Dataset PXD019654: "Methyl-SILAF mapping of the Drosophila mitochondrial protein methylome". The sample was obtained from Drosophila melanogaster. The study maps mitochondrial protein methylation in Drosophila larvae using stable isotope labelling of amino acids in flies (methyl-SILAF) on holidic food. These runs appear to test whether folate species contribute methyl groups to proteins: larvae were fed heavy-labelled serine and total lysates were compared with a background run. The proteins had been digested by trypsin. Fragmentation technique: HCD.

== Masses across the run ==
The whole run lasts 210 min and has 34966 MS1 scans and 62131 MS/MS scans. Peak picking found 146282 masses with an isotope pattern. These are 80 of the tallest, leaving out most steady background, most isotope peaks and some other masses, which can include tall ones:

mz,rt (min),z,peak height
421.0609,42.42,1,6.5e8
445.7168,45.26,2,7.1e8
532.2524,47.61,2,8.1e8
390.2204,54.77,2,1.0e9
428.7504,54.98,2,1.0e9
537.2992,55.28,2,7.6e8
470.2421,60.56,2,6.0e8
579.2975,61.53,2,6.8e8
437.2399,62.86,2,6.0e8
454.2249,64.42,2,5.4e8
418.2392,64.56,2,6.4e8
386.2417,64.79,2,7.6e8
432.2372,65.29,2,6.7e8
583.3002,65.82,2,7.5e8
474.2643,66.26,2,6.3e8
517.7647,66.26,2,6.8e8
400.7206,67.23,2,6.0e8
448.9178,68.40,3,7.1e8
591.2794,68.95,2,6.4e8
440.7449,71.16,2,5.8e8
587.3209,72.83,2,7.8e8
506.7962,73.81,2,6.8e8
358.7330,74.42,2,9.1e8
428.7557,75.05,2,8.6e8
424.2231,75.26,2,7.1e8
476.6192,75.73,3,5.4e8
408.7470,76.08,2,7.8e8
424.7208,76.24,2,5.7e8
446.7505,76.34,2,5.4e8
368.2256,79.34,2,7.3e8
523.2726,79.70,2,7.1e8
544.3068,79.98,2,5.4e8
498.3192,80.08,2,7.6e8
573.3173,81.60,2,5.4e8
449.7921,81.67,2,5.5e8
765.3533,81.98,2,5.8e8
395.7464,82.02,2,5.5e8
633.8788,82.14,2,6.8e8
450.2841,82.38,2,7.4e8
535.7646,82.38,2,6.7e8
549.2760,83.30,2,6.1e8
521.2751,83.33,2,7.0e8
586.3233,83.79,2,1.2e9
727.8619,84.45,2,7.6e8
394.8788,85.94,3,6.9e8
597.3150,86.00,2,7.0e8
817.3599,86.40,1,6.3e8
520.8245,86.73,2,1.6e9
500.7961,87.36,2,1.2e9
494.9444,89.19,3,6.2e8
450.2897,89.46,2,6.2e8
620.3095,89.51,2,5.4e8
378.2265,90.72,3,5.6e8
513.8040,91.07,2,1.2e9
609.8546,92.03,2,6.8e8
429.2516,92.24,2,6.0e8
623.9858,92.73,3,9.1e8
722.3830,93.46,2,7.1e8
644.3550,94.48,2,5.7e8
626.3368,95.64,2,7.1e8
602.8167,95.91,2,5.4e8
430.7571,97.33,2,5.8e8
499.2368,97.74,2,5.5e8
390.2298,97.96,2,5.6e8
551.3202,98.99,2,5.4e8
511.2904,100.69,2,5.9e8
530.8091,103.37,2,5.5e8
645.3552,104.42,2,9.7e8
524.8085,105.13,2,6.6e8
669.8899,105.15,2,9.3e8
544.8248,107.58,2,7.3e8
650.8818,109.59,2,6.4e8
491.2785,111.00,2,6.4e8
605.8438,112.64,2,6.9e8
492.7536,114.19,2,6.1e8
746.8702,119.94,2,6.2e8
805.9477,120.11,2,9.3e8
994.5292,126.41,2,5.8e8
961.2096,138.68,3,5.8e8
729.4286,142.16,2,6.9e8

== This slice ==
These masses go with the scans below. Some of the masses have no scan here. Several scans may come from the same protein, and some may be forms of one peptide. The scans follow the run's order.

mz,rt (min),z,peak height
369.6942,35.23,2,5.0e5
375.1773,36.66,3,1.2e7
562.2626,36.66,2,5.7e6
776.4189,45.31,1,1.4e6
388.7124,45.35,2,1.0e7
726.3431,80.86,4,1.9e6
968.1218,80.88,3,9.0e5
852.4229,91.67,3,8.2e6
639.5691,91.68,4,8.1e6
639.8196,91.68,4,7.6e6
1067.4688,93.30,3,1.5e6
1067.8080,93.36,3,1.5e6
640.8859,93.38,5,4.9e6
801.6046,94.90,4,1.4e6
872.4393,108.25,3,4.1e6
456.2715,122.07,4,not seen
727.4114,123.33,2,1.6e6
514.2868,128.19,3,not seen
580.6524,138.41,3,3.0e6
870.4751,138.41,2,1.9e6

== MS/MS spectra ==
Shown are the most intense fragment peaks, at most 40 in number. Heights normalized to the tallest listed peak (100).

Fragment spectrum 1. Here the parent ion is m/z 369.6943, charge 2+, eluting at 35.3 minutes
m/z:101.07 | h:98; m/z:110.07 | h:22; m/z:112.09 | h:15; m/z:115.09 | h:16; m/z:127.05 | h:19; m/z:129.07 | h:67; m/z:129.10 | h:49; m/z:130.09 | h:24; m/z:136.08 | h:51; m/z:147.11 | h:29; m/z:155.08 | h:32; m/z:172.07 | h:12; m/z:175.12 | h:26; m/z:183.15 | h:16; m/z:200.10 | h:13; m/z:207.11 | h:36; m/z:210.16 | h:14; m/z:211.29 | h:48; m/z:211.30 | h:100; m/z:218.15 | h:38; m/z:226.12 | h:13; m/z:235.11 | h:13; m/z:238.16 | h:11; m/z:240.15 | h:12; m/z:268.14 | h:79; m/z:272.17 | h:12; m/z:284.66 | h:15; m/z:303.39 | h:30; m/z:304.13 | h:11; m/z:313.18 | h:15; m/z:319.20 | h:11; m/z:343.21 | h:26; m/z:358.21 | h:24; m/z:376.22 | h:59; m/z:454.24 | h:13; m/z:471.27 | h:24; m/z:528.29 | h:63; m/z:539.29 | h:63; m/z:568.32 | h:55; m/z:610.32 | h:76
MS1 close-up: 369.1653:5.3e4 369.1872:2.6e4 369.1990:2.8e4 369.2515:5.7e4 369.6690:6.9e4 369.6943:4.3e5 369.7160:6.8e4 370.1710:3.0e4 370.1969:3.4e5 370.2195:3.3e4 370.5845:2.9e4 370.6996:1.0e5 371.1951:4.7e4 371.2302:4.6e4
Assigned peaks: y(1) +K at 147.11 | y(2) +A at 218.15 | y(3) +T at 319.20 | y(4) +G at 376.22 | y(5) +Y at 539.29 | y(6) +A at 610.32 | b(2) +GA at 129.07 | b(3) +A at 200.10 | y(1)-H2O at 129.10 | y(1)-NH3 at 130.09 | y(4)-H2O at 358.21 | a(2) at 101.07 | AY-CO internal at 207.11 | AY internal at 235.11 | Imm-Y at 136.08
What it could be:
- GAAYGTAK | high
Protein: V-type proton ATPase 16 kDa proteolipid subunit c (Vha16-1, P23380)

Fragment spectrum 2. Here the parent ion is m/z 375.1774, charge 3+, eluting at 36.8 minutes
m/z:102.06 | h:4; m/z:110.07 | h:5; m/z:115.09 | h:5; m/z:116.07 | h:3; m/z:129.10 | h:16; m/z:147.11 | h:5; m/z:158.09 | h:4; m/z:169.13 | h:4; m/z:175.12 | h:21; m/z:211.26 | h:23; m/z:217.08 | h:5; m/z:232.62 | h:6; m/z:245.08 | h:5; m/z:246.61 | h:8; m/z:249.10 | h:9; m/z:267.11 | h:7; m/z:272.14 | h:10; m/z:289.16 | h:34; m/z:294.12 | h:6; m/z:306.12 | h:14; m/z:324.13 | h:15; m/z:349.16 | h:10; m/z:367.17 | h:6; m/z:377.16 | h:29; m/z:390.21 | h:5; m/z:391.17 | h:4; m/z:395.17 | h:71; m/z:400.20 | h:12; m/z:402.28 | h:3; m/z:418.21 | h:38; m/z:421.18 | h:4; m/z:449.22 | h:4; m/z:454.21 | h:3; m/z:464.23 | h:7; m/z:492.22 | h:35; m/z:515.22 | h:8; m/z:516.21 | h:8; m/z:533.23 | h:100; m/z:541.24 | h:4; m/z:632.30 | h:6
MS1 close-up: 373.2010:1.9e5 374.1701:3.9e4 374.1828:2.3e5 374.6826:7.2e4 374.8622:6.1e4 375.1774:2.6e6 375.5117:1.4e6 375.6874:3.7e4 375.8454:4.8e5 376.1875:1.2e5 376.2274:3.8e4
Assigned peaks: y(1) +R at 175.12 | y(2) +N at 289.16 | y(3) +E at 418.21 | y(4) +D at 533.23 | y(5) +V at 632.30 | b(2) +EH at 267.11 | b(3) +G at 324.13 | b(4) +A at 395.17 | b(5) +P at 492.22 | b(5)^2 at 246.61 | y(1)-NH3 at 158.09 | y(2)-NH3 at 272.14 | y(3)-H2O at 400.20 | y(4)-H2O at 515.22 | y(4)-NH3 at 516.21 | b(2)-H2O at 249.10 | b(3)-H2O at 306.12 | b(4)-H2O at 377.16 | a(1) at 102.06 | a(4) at 367.17 | a(5) at 464.23 | DE-CO internal at 217.08 | DE internal at 245.08 | Imm-H at 110.07
What it could be:
- EHGAPVDENR | high
Protein: Superoxide dismutase [Cu-Zn] (Sod1, P61851)

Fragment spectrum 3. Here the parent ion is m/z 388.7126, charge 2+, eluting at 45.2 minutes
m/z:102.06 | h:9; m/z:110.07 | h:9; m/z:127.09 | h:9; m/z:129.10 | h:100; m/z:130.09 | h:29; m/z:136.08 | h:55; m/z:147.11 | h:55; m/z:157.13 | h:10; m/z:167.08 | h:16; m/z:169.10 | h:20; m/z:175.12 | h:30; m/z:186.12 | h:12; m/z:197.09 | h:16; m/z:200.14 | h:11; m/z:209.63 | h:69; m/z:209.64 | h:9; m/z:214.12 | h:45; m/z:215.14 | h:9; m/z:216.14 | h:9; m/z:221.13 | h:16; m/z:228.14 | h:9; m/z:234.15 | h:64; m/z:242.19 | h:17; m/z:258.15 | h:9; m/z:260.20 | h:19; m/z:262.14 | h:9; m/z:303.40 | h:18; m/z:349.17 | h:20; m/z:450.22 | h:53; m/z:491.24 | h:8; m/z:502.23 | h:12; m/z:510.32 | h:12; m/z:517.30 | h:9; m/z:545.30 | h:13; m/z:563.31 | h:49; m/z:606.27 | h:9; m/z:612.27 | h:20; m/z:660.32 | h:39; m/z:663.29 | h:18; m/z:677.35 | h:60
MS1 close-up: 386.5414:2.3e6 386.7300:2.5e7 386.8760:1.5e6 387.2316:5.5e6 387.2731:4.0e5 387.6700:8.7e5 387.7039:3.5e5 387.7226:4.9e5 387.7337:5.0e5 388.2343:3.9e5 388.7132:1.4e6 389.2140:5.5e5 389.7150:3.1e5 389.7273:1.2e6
Assigned peaks: y(1) +K at 147.11 | y(2) +S at 234.15 | y(3) +D at 349.17 | y(4) +T at 450.22 | y(5) +I at 563.31 | y(6) +N at 677.35 | b(2) +VN at 214.12 | y(1)-H2O at 129.10 | y(1)-NH3 at 130.09 | y(2)-H2O at 216.14 | y(6)-NH3 at 660.32 | b(2)-NH3 at 197.09 | a(2) at 186.12 | NI-CO internal at 200.14 | IT internal at 215.14 | NI internal at 228.14
What it could be:
- VNITDSK | high
Protein: Superoxide dismutase [Cu-Zn] (Sod1, P61851)

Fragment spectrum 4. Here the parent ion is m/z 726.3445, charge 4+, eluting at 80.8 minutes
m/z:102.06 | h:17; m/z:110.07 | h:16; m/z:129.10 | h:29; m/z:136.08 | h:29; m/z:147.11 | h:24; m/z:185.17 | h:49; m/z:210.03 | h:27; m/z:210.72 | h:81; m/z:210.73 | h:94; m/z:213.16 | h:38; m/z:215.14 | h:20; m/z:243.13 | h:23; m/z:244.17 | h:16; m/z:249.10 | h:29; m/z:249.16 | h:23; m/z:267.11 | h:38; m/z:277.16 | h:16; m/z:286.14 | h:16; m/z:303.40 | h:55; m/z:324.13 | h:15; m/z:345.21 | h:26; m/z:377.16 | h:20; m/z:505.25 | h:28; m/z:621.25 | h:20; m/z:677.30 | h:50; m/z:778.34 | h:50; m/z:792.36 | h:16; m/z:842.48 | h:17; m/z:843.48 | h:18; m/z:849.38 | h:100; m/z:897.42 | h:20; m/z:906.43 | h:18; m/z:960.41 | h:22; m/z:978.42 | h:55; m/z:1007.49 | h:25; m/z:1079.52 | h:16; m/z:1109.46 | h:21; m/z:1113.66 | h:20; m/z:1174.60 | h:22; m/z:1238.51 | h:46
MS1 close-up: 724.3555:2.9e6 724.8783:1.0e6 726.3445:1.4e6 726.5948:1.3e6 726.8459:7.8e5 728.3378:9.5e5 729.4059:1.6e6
Assigned peaks: y(1) +K at 147.11 | y(3) +PT at 345.21 | y(4) +C(+57.02) at 505.25 | y(6) +GD at 677.30 | y(7) +T at 778.34 | y(8) +A at 849.38 | y(9) +E at 978.42 | b(2) +EH at 267.11 | b(3) +G at 324.13 | b(17)^2 at 906.43 | y(1)-H2O at 129.10 | y(9)-H2O at 960.41 | b(2)-H2O at 249.10 | b(4)-H2O at 377.16 | b(17)-H2O^2 at 897.42 | a(1) at 102.06 | IE-CO internal at 215.14 | IE internal at 243.13 | LGD internal at 286.14 | Imm-H at 110.07
What it could be:
- EHGAPVDENRHLGDLGNIEATGDC(+57.02)PTK | fairly high
Protein: Superoxide dismutase [Cu-Zn] (Sod1, P61851)

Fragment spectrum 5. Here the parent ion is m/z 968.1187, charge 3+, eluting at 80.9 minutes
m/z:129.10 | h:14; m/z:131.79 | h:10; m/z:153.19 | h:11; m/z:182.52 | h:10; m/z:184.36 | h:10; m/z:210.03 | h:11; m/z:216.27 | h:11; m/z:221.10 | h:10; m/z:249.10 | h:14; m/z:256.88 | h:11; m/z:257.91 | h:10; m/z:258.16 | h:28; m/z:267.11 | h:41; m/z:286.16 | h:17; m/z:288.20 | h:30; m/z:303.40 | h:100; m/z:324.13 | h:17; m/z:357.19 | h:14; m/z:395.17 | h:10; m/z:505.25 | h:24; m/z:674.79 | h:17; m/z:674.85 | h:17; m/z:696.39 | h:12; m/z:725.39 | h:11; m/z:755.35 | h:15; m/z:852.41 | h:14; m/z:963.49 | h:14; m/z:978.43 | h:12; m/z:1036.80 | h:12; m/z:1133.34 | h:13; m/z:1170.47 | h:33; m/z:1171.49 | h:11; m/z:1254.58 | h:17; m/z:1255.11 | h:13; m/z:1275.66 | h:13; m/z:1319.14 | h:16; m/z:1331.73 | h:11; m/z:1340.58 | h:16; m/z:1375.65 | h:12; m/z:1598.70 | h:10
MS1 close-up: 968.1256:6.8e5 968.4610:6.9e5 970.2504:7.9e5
Same neutral mass as scan 4, at another charge and at about the same time. The peaks in common include that scan's b(2), b(3), y(4) and y(9).
Assigned peaks: y(4) at 505.25 | y(9) at 978.43 | y(13) at 1375.65 | b(2) +EH at 267.11 | b(3) +G at 324.13 | b(4) +A at 395.17 | y(1)-H2O at 129.10 | b(2)-H2O at 249.10 | b(14)-H2O^2 at 755.35
What it could be:
- EHGAPVDENRHLGDLGNIEATGDC(+57.02)PTK | low
Protein: Superoxide dismutase [Cu-Zn] (Sod1, P61851), if the peptide is right

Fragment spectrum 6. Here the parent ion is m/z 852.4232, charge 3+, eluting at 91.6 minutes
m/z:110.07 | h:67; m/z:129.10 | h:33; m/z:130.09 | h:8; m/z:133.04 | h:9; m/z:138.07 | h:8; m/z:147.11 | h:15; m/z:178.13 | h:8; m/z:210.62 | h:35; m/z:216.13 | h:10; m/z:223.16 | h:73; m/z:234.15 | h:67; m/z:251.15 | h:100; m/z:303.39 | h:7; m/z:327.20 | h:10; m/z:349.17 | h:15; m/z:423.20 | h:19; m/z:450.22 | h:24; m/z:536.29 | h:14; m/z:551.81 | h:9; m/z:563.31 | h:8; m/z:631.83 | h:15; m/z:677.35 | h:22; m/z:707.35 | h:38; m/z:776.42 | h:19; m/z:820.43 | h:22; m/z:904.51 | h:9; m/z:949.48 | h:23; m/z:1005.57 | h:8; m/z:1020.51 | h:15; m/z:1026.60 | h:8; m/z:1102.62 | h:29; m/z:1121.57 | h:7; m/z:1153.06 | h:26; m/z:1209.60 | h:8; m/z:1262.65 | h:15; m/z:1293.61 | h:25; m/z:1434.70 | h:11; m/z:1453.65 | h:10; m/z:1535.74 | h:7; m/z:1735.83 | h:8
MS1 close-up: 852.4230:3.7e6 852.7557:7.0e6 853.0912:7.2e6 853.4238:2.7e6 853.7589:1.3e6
Compared with scan 3, the neutral mass is about 1778.84 Da heavier. Shared peaks include scan 3's y(1), y(2), y(3), y(4), y(5) and y(6).
Assigned peaks: y(1) +K at 147.11 | y(2) +S at 234.15 | y(3) +D at 349.17 | y(4) +T at 450.22 | y(5) +I at 563.31 | y(6) +N at 677.35 | y(7) +V at 776.42 | y(8) +K at 904.51 | y(9) +T at 1005.57 | y(10) +P at 1102.62 | y(10)^2 at 551.81 | y(11) +C(+57.02) at 1262.65 | y(11)^2 at 631.83 | y(13) +GD at 1434.70 | y(14) +T at 1535.74 | y(16) +EA at 1735.83 | y(22)^2 at 1153.06 | y(23)^2 +L at 1209.60 | b(2) +HL at 251.15 | b(4) +GD at 423.20 | b(5) +L at 536.29 | b(7) +GN at 707.35 | b(8) +I at 820.43 | b(9) +E at 949.48 | b(10) +A at 1020.51 | b(11) +T at 1121.57 | b(13) +GD at 1293.61 | b(14) +C(+57.02) at 1453.65 | y(1)-H2O at 129.10 | y(1)-NH3 at 130.09 | y(2)-H2O at 216.13 | a(2) at 223.16 | PTK internal at 327.20 | Imm-H at 110.07 | Imm-C(cam) at 133.04
What it could be:
- HLGDLGNIEATGDC(+57.02)PTKVNITDSK | high
Protein: Superoxide dismutase [Cu-Zn] (Sod1, P61851)

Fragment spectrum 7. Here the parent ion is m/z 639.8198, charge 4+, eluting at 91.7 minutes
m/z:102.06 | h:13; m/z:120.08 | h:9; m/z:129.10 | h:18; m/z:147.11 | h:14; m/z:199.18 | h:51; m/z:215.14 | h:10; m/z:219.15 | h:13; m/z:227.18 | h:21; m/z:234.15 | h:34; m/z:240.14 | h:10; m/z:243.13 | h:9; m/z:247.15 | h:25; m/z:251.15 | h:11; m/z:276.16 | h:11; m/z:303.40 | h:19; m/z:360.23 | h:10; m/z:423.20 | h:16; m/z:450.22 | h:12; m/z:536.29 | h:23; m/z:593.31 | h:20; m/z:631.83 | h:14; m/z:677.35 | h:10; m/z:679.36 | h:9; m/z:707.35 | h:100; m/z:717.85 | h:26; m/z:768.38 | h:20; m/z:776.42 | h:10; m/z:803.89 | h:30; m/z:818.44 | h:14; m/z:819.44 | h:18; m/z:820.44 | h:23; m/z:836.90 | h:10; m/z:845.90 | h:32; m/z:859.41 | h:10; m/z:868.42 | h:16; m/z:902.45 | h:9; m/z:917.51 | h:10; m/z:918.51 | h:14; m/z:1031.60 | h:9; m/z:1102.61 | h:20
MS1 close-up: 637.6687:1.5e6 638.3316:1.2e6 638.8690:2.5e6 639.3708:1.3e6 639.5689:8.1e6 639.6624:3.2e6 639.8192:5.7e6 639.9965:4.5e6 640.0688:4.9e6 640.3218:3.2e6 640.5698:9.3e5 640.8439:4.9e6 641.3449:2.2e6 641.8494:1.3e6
Assigned peaks: y(1) +K at 147.11 | y(2) +S at 234.15 | y(4) +TD at 450.22 | y(6) +NI at 677.35 | y(7) +V at 776.42 | y(10) +PTK at 1102.61 | y(11)^2 +C(+57.02) at 631.83 | y(13)^2 +GD at 717.85 | y(14)^2 +T at 768.38 | y(15)^2 +A at 803.89 | y(16)^2 +E at 868.42 | b(2) +HL at 251.15 | b(4) +GD at 423.20 | b(5) +L at 536.29 | b(6) +G at 593.31 | b(7) +N at 707.35 | b(8) +I at 820.44 | y(1)-H2O at 129.10 | y(16)-H2O^2 at 859.41 | a(7) at 679.36 | IT internal at 215.14 | IE internal at 243.13 | Imm-E at 102.06
What it could be:
- HLGDLGNIEATGDC(+57.02)PTKVNITDSK picked at isotope +1 | high
Protein: Superoxide dismutase [Cu-Zn] (Sod1, P61851)

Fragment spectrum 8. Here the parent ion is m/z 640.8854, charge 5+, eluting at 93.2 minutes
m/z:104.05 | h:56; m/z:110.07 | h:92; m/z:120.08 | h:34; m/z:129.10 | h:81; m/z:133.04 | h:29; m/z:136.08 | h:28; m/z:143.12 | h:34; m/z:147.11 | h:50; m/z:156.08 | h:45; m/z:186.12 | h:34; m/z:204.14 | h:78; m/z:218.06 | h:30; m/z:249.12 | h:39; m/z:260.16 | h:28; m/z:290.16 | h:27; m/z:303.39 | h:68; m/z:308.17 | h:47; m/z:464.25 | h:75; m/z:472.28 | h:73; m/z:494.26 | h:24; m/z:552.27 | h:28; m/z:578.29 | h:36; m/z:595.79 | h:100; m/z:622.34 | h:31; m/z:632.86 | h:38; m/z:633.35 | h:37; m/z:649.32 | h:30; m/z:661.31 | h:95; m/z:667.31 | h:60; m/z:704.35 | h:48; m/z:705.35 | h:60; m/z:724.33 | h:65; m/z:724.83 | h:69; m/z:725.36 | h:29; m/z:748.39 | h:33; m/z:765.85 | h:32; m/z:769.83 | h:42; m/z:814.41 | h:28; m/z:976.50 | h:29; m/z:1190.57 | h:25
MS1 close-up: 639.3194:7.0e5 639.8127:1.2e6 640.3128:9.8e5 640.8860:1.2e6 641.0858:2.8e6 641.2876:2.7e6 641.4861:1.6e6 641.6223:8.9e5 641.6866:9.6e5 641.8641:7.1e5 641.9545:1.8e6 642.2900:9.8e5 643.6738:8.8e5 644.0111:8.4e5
Assigned peaks: y(1) +K at 147.11 | y(2) +G at 204.14 | y(4) +PY at 464.25 | y(5) +N at 578.29 | y(10)^2 at 552.27 | y(11) +S at 1190.57 | y(11)^2 at 595.79 | y(12)^2 +M at 661.31 | y(14)^2 +GC(+57.02) at 769.83 | b(3) +GLH at 308.17 | b(6) +GFH at 649.32 | b(7) +V at 748.39 | b(12)^2 at 667.31 | b(13)^2 +N at 724.33 | y(1)-H2O at 129.10 | y(2)-H2O at 186.12 | b(3)-H2O at 290.16 | b(14)-H2O^2 at 765.85 | a(2) at 143.12 | GC(+57.02) internal at 218.06 | Imm-M at 104.05 | Imm-H at 110.07 | Imm-F at 120.08 | Imm-C(cam) at 133.04 | Imm-Y at 136.08 | b(13)^2 M+1 at 724.83
What it could be:
- GLHGFHVHEFGDNTNGC(+57.02)MSSGPHFNPYGK | high
Protein: Superoxide dismutase [Cu-Zn] (Sod1, P61851)

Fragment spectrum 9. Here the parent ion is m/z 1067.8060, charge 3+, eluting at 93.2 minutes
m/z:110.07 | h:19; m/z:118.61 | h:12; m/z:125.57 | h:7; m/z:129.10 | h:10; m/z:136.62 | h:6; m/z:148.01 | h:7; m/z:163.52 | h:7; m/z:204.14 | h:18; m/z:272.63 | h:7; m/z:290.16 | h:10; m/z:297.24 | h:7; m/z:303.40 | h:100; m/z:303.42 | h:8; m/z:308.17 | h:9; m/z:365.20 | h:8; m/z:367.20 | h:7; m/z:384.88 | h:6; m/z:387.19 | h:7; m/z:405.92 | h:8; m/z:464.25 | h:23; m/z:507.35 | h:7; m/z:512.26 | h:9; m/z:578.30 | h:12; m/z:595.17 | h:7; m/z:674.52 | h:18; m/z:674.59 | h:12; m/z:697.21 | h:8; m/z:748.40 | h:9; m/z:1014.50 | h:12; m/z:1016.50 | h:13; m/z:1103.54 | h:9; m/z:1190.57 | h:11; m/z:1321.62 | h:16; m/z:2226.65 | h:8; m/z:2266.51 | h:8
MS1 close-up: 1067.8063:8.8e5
Assigned peaks: y(2) +GK at 204.14 | y(3) +Y at 367.20 | y(4) +P at 464.25 | y(5) +N at 578.30 | y(9) at 1016.50 | y(10) +S at 1103.54 | y(11) +S at 1190.57 | b(3) +GLH at 308.17 | b(4) +G at 365.20 | b(5) +F at 512.26 | b(7) +HV at 748.40 | b(9) +HE at 1014.50 | y(1)-H2O at 129.10 | b(3)-H2O at 290.16 | Imm-H at 110.07
What it could be:
- GLHGFHVHEFGDNTNGC(+57.02)MSSGPHFNPYGK picked at isotope +1 | medium
- GLHGFHVHEFGDNTN(+0.98)GC(+57.02)MSSGPHFNPYGK | very low
Deamidation and a 13C precursor both add about 1 Da.
Protein: Superoxide dismutase [Cu-Zn] (Sod1, P61851)

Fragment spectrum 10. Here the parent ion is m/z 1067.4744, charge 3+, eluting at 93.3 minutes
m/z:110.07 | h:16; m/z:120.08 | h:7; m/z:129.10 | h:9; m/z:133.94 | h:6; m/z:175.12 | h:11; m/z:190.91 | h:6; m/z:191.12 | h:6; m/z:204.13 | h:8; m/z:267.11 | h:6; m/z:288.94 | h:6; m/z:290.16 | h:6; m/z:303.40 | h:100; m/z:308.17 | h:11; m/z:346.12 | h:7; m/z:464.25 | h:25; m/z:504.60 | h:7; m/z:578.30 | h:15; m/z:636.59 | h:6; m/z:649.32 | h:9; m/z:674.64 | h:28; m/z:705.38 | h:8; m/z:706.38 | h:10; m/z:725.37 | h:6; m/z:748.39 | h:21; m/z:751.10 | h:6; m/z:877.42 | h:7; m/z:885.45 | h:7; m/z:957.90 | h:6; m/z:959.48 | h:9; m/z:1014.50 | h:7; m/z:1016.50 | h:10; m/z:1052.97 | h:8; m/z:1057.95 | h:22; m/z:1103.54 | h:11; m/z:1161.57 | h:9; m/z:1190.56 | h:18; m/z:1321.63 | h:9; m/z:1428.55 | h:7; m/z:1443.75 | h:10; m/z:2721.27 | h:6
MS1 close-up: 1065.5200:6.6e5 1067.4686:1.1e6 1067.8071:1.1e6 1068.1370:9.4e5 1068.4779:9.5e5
The same neutral mass as scan 8, at another charge and at about the same time. Recurring here: scan 8's b(3), b(6), b(7), y(2), y(4), y(5) and y(11).
Assigned peaks: y(2) +GK at 204.13 | y(4) +PY at 464.25 | y(5) +N at 578.30 | y(6) +F at 725.37 | y(8) +PH at 959.48 | y(9) +G at 1016.50 | y(10) +S at 1103.54 | y(11) +S at 1190.56 | b(3) +GLH at 308.17 | b(6) +GFH at 649.32 | b(7) +V at 748.39 | b(8) +H at 885.45 | b(9) +E at 1014.50 | b(10) +F at 1161.57 | y(1)-H2O at 129.10 | b(3)-H2O at 290.16 | Imm-H at 110.07 | Imm-F at 120.08
What it could be:
- GLHGFHVHEFGDNTNGC(+57.02)MSSGPHFNPYGK | high
Protein: Superoxide dismutase [Cu-Zn] (Sod1, P61851)

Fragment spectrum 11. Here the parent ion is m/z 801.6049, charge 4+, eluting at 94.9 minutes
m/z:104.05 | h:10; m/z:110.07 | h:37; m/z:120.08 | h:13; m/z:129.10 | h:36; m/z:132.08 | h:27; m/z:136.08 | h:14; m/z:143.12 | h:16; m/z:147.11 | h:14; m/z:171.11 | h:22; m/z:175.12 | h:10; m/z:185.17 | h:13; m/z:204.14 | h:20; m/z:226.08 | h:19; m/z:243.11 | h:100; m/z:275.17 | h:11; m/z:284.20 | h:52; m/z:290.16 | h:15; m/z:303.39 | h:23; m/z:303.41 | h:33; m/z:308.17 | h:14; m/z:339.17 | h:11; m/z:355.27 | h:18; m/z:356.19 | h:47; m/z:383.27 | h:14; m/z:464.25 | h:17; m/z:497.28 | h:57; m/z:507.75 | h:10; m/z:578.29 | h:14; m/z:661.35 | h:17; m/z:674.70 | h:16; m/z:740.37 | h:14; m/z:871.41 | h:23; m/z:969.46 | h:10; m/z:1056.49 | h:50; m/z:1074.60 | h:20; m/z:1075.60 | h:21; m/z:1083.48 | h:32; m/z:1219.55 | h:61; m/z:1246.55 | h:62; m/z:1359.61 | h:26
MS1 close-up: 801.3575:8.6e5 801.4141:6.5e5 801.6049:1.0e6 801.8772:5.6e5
Assigned peaks: y(1) +K at 147.11 | y(2) +G at 204.14 | y(4) +PY at 464.25 | y(5) +N at 578.29 | b(2) +GL at 171.11 | b(3) +H at 308.17 | b(9)^2 at 507.75 | y(1)-H2O at 129.10 | b(3)-H2O at 290.16 | a(2) at 143.12 | Imm-M at 104.05 | Imm-H at 110.07 | Imm-F at 120.08 | Imm-Y at 136.08
What it could be:
- GLHGFHVHEFGDNTN(+0.98)GC(+57.02)MSSGPHFNPYGK picked at isotope +2 | medium
- GLHGFHVHEFGDN(+0.98)TNGC(+57.02)MSSGPHFNPYGK picked at isotope +2 | very low
- GLHGFHVHEFGDNTNGC(+57.02)MSSGPHFNPYGK picked at isotope +3 | very low
Deamidation and a 13C precursor both add about 1 Da.
Protein: Superoxide dismutase [Cu-Zn] (Sod1, P61851)

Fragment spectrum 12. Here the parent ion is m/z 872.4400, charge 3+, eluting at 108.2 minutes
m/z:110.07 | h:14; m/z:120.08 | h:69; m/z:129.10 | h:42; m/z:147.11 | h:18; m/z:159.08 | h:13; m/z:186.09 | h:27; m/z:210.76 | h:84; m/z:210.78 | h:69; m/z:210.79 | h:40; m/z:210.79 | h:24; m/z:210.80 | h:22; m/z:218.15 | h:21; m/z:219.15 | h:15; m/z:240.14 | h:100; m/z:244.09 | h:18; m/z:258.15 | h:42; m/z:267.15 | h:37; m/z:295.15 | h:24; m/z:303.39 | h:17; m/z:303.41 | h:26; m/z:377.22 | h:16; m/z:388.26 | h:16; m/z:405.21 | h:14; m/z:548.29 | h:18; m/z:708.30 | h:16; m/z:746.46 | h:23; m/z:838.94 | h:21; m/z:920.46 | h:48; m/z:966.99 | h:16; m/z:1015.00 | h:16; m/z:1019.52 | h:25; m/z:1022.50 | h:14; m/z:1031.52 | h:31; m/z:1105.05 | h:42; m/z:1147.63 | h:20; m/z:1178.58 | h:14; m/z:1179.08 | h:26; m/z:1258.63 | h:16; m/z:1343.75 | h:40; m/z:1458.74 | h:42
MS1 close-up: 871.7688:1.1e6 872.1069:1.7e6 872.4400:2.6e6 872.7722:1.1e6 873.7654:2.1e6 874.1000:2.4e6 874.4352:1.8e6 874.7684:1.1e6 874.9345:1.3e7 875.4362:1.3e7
Assigned peaks: y(1) +K at 147.11 | y(2) +A at 218.15 | y(4) +GL at 388.26 | y(5) +C(+57.02) at 548.29 | y(9) at 920.46 | y(10) +V at 1019.52 | y(11) +K at 1147.63 | y(13) +PV at 1343.75 | y(19)^2 at 966.99 | y(20)^2 +E at 1031.52 | y(21)^2 +F at 1105.05 | y(22)^2 +F at 1178.58 | b(2) +GT at 159.08 | b(3) +V at 258.15 | b(4) +F at 405.21 | y(1)-H2O at 129.10 | y(20)-H2O^2 at 1022.50 | b(3)-H2O at 240.14 | a(4) at 377.22 | FF-CO internal at 267.15 | FF internal at 295.15 | Imm-F at 120.08 | y(22)^2 M+1 at 1179.08
What it could be:
- GTVFFEQESSGTPVKVSGEVC(+57.02)GLAK picked at isotope +2 | high
Protein: Superoxide dismutase [Cu-Zn] (Sod1, P61851)

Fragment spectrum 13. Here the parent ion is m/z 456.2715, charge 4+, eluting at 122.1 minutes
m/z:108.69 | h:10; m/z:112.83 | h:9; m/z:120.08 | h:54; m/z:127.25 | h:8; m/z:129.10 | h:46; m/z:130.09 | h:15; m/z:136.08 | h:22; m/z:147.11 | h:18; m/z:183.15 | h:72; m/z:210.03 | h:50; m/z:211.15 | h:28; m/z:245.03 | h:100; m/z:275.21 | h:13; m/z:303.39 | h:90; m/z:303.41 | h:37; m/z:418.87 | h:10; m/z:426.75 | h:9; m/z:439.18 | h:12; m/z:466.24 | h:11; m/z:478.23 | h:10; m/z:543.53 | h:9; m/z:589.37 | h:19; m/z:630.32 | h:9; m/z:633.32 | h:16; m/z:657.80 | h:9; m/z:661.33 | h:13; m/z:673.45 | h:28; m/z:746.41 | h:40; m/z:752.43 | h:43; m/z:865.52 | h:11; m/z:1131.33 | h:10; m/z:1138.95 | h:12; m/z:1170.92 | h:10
Assigned peaks: y(1) +K at 147.11 | y(2) +K at 275.21 | y(5) +SQV at 589.37 | y(6) +Y at 752.43 | y(7) +I at 865.52 | b(6) at 746.41 | y(1)-H2O at 129.10 | y(1)-NH3 at 130.09 | YSQV internal at 478.23 | Imm-F at 120.08 | Imm-Y at 136.08
What it could be:
- IKLDEFLPIYSQVKK picked at isotope +1 | fairly high
Protein: Myosin light chain alkali (Mlc1, P06742)

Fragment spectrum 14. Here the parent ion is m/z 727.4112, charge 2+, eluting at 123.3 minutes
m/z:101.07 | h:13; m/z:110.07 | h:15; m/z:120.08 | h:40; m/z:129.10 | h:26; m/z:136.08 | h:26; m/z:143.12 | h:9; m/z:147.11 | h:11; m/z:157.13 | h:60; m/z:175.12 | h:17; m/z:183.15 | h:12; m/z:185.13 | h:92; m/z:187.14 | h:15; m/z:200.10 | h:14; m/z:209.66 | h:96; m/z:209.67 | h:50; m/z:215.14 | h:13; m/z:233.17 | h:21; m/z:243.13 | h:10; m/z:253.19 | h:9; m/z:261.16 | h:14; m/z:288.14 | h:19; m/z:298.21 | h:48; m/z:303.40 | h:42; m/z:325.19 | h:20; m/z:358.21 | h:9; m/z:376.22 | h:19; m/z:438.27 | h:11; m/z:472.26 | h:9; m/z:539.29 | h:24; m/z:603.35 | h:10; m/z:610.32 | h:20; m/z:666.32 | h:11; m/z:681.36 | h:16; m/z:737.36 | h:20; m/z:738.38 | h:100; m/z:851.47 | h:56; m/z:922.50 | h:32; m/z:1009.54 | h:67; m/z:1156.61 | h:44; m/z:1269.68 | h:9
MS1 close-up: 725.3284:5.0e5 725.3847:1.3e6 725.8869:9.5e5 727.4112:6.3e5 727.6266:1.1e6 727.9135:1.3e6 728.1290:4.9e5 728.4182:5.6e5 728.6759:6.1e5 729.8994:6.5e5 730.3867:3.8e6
Compared with scan 1, this peptide measures about 715.43 Da heavier. Shared peaks include that scan's y(1), y(4), y(5) and y(6).
Assigned peaks: y(1) +K at 147.11 | y(4) +GTA at 376.22 | y(5) +Y at 539.29 | y(6) +A at 610.32 | y(7) +A at 681.36 | y(8) +G at 738.38 | y(9) +L at 851.47 | y(10) +A at 922.50 | y(11) +S at 1009.54 | y(12) +F at 1156.61 | y(13) +I at 1269.68 | b(2) +AI at 185.13 | b(3) +I at 298.21 | b(6) +FSA at 603.35 | y(1)-H2O at 129.10 | y(4)-H2O at 358.21 | a(2) at 157.13 | GAA internal at 200.10 | IF-CO internal at 233.17 | IF internal at 261.16 | Imm-F at 120.08 | Imm-Y at 136.08
What it could be:
- AIIFSALGAAYGTAK | high
Protein: V-type proton ATPase 16 kDa proteolipid subunit c (Vha16-1, P23380)

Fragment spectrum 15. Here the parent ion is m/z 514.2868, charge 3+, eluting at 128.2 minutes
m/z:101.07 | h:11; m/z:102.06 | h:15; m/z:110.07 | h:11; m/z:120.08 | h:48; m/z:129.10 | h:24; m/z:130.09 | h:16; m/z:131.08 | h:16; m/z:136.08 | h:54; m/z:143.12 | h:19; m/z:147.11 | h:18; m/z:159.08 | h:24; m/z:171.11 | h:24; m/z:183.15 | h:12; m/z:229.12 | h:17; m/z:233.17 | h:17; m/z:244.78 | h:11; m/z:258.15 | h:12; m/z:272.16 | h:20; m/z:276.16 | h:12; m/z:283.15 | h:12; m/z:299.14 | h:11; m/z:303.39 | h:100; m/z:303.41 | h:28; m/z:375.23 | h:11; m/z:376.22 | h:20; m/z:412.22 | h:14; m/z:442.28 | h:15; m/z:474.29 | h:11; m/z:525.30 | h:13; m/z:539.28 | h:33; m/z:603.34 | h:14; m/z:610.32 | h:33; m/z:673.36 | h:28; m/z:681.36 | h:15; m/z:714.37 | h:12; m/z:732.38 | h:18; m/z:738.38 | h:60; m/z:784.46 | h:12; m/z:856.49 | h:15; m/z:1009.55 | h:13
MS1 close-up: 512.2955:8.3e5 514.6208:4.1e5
Compared with scan 14, this peptide measures about 87.03 Da heavier. Recurring here: scan 14's y(1), y(4), y(5), y(6), y(7) and y(8). Shifted by that mass: scan 14's b(2) to 272.16 (b(3) here).
Assigned peaks: y(1) +K at 147.11 | y(4) +GTA at 376.22 | y(5) +Y at 539.28 | y(6) +A at 610.32 | y(7) +A at 681.36 | y(8) +G at 738.38 | b(2) +SA at 159.08 | b(3) +I at 272.16 | y(1)-H2O at 129.10 | y(1)-NH3 at 130.09 | a(2) at 131.08 | LG-CO internal at 143.12 | LG internal at 171.11 | Imm-F at 120.08 | Imm-Y at 136.08
What it could be:
- SAIIFSALGAAYGTAK | high
Protein: V-type proton ATPase 16 kDa proteolipid subunit c (Vha16-1, P23380)

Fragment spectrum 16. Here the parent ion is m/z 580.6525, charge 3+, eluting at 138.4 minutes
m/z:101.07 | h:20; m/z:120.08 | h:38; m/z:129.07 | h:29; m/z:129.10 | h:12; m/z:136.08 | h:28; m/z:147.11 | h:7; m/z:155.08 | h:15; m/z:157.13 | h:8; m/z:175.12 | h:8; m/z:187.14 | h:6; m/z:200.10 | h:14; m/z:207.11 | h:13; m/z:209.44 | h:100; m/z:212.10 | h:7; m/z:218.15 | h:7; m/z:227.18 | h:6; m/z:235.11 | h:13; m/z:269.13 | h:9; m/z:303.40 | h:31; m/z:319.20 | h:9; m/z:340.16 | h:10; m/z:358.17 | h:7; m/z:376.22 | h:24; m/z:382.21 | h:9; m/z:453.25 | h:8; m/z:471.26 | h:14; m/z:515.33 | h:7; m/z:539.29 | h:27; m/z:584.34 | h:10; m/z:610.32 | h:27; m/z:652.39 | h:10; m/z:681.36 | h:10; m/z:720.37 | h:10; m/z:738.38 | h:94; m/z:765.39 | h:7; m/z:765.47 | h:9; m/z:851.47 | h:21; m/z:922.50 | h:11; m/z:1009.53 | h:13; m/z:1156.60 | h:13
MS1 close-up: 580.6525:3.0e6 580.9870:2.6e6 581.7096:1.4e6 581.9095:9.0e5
Relative to scan 15, the neutral mass is about 199.10 Da heavier. The peaks in common include that scan's y(1), y(4), y(5), y(6), y(7) and y(8). Moved by the same mass: that scan's b(2) to 358.17 (b(5) here), b(3) to 471.26 (b(6) here).
Assigned peaks: y(1) +K at 147.11 | y(2) +A at 218.15 | y(3) +T at 319.20 | y(4) +G at 376.22 | y(5) +Y at 539.29 | y(6) +A at 610.32 | y(7) +A at 681.36 | y(8) +G at 738.38 | y(9) +L at 851.47 | y(10) +A at 922.50 | y(11) +S at 1009.53 | y(12) +F at 1156.60 | b(2) +GA at 129.07 | b(3) +A at 200.10 | b(5) +SA at 358.17 | b(6) +I at 471.26 | b(7) +I at 584.34 | y(1)-H2O at 129.10 | y(8)-H2O at 720.37 | b(4)-H2O at 269.13 | b(5)-H2O at 340.16 | b(6)-H2O at 453.25 | a(2) at 101.07 | FS-CO internal at 207.11 | II internal at 227.18 | FS internal at 235.11 | Imm-F at 120.08 | Imm-Y at 136.08
What it could be:
- GAASAIIFSALGAAYGTAK | high
Protein: V-type proton ATPase 16 kDa proteolipid subunit c (Vha16-1, P23380)

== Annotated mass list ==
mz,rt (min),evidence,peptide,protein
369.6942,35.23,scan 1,GAAYGTAK,Vha16-1
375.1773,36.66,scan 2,EHGAPVDENR,Sod1
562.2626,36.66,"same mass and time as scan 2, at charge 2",EHGAPVDENR,Sod1
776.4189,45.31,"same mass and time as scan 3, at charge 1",VNITDSK,Sod1
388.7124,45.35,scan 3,VNITDSK,Sod1
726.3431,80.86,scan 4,EHGAPVDENRHLGDLGNIEATGDC(+57.02)PTK,Sod1
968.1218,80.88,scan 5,EHGAPVDENRHLGDLGNIEATGDC(+57.02)PTK (uncertain),"Sod1, if the peptide is right"
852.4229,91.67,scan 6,HLGDLGNIEATGDC(+57.02)PTKVNITDSK,Sod1
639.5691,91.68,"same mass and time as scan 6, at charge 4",HLGDLGNIEATGDC(+57.02)PTKVNITDSK,Sod1
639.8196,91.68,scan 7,HLGDLGNIEATGDC(+57.02)PTKVNITDSK picked at isotope +1,Sod1
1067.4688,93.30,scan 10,GLHGFHVHEFGDNTNGC(+57.02)MSSGPHFNPYGK,Sod1
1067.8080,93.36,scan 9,GLHGFHVHEFGDNTNGC(+57.02)MSSGPHFNPYGK picked at isotope +1 (uncertain),Sod1
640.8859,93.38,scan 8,GLHGFHVHEFGDNTNGC(+57.02)MSSGPHFNPYGK,Sod1
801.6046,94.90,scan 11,GLHGFHVHEFGDNTN(+0.98)GC(+57.02)MSSGPHFNPYGK picked at isotope +2 (uncertain),Sod1
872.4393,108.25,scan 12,GTVFFEQESSGTPVKVSGEVC(+57.02)GLAK picked at isotope +2,Sod1
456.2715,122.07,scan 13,IKLDEFLPIYSQVKK picked at isotope +1,Mlc1
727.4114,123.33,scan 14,AIIFSALGAAYGTAK,Vha16-1
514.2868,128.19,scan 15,SAIIFSALGAAYGTAK,Vha16-1
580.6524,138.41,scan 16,GAASAIIFSALGAAYGTAK,Vha16-1
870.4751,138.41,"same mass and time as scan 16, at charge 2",GAASAIIFSALGAAYGTAK,Vha16-1

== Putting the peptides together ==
- Scans 1, 14, 15 and 16: 4 peptides of V-type proton ATPase 16 kDa proteolipid subunit c (Vha16-1, P23380). These scans cover residues 20-38 of its 159 residues.
- Scans 2, 3, 4, 6, 7, 8, 9, 10, 11 and 12: 6 peptides of Superoxide dismutase [Cu-Zn] (Sod1, P61851). These scans cover residues 15-102 of its 153 residues. Scan 5 may belong here too.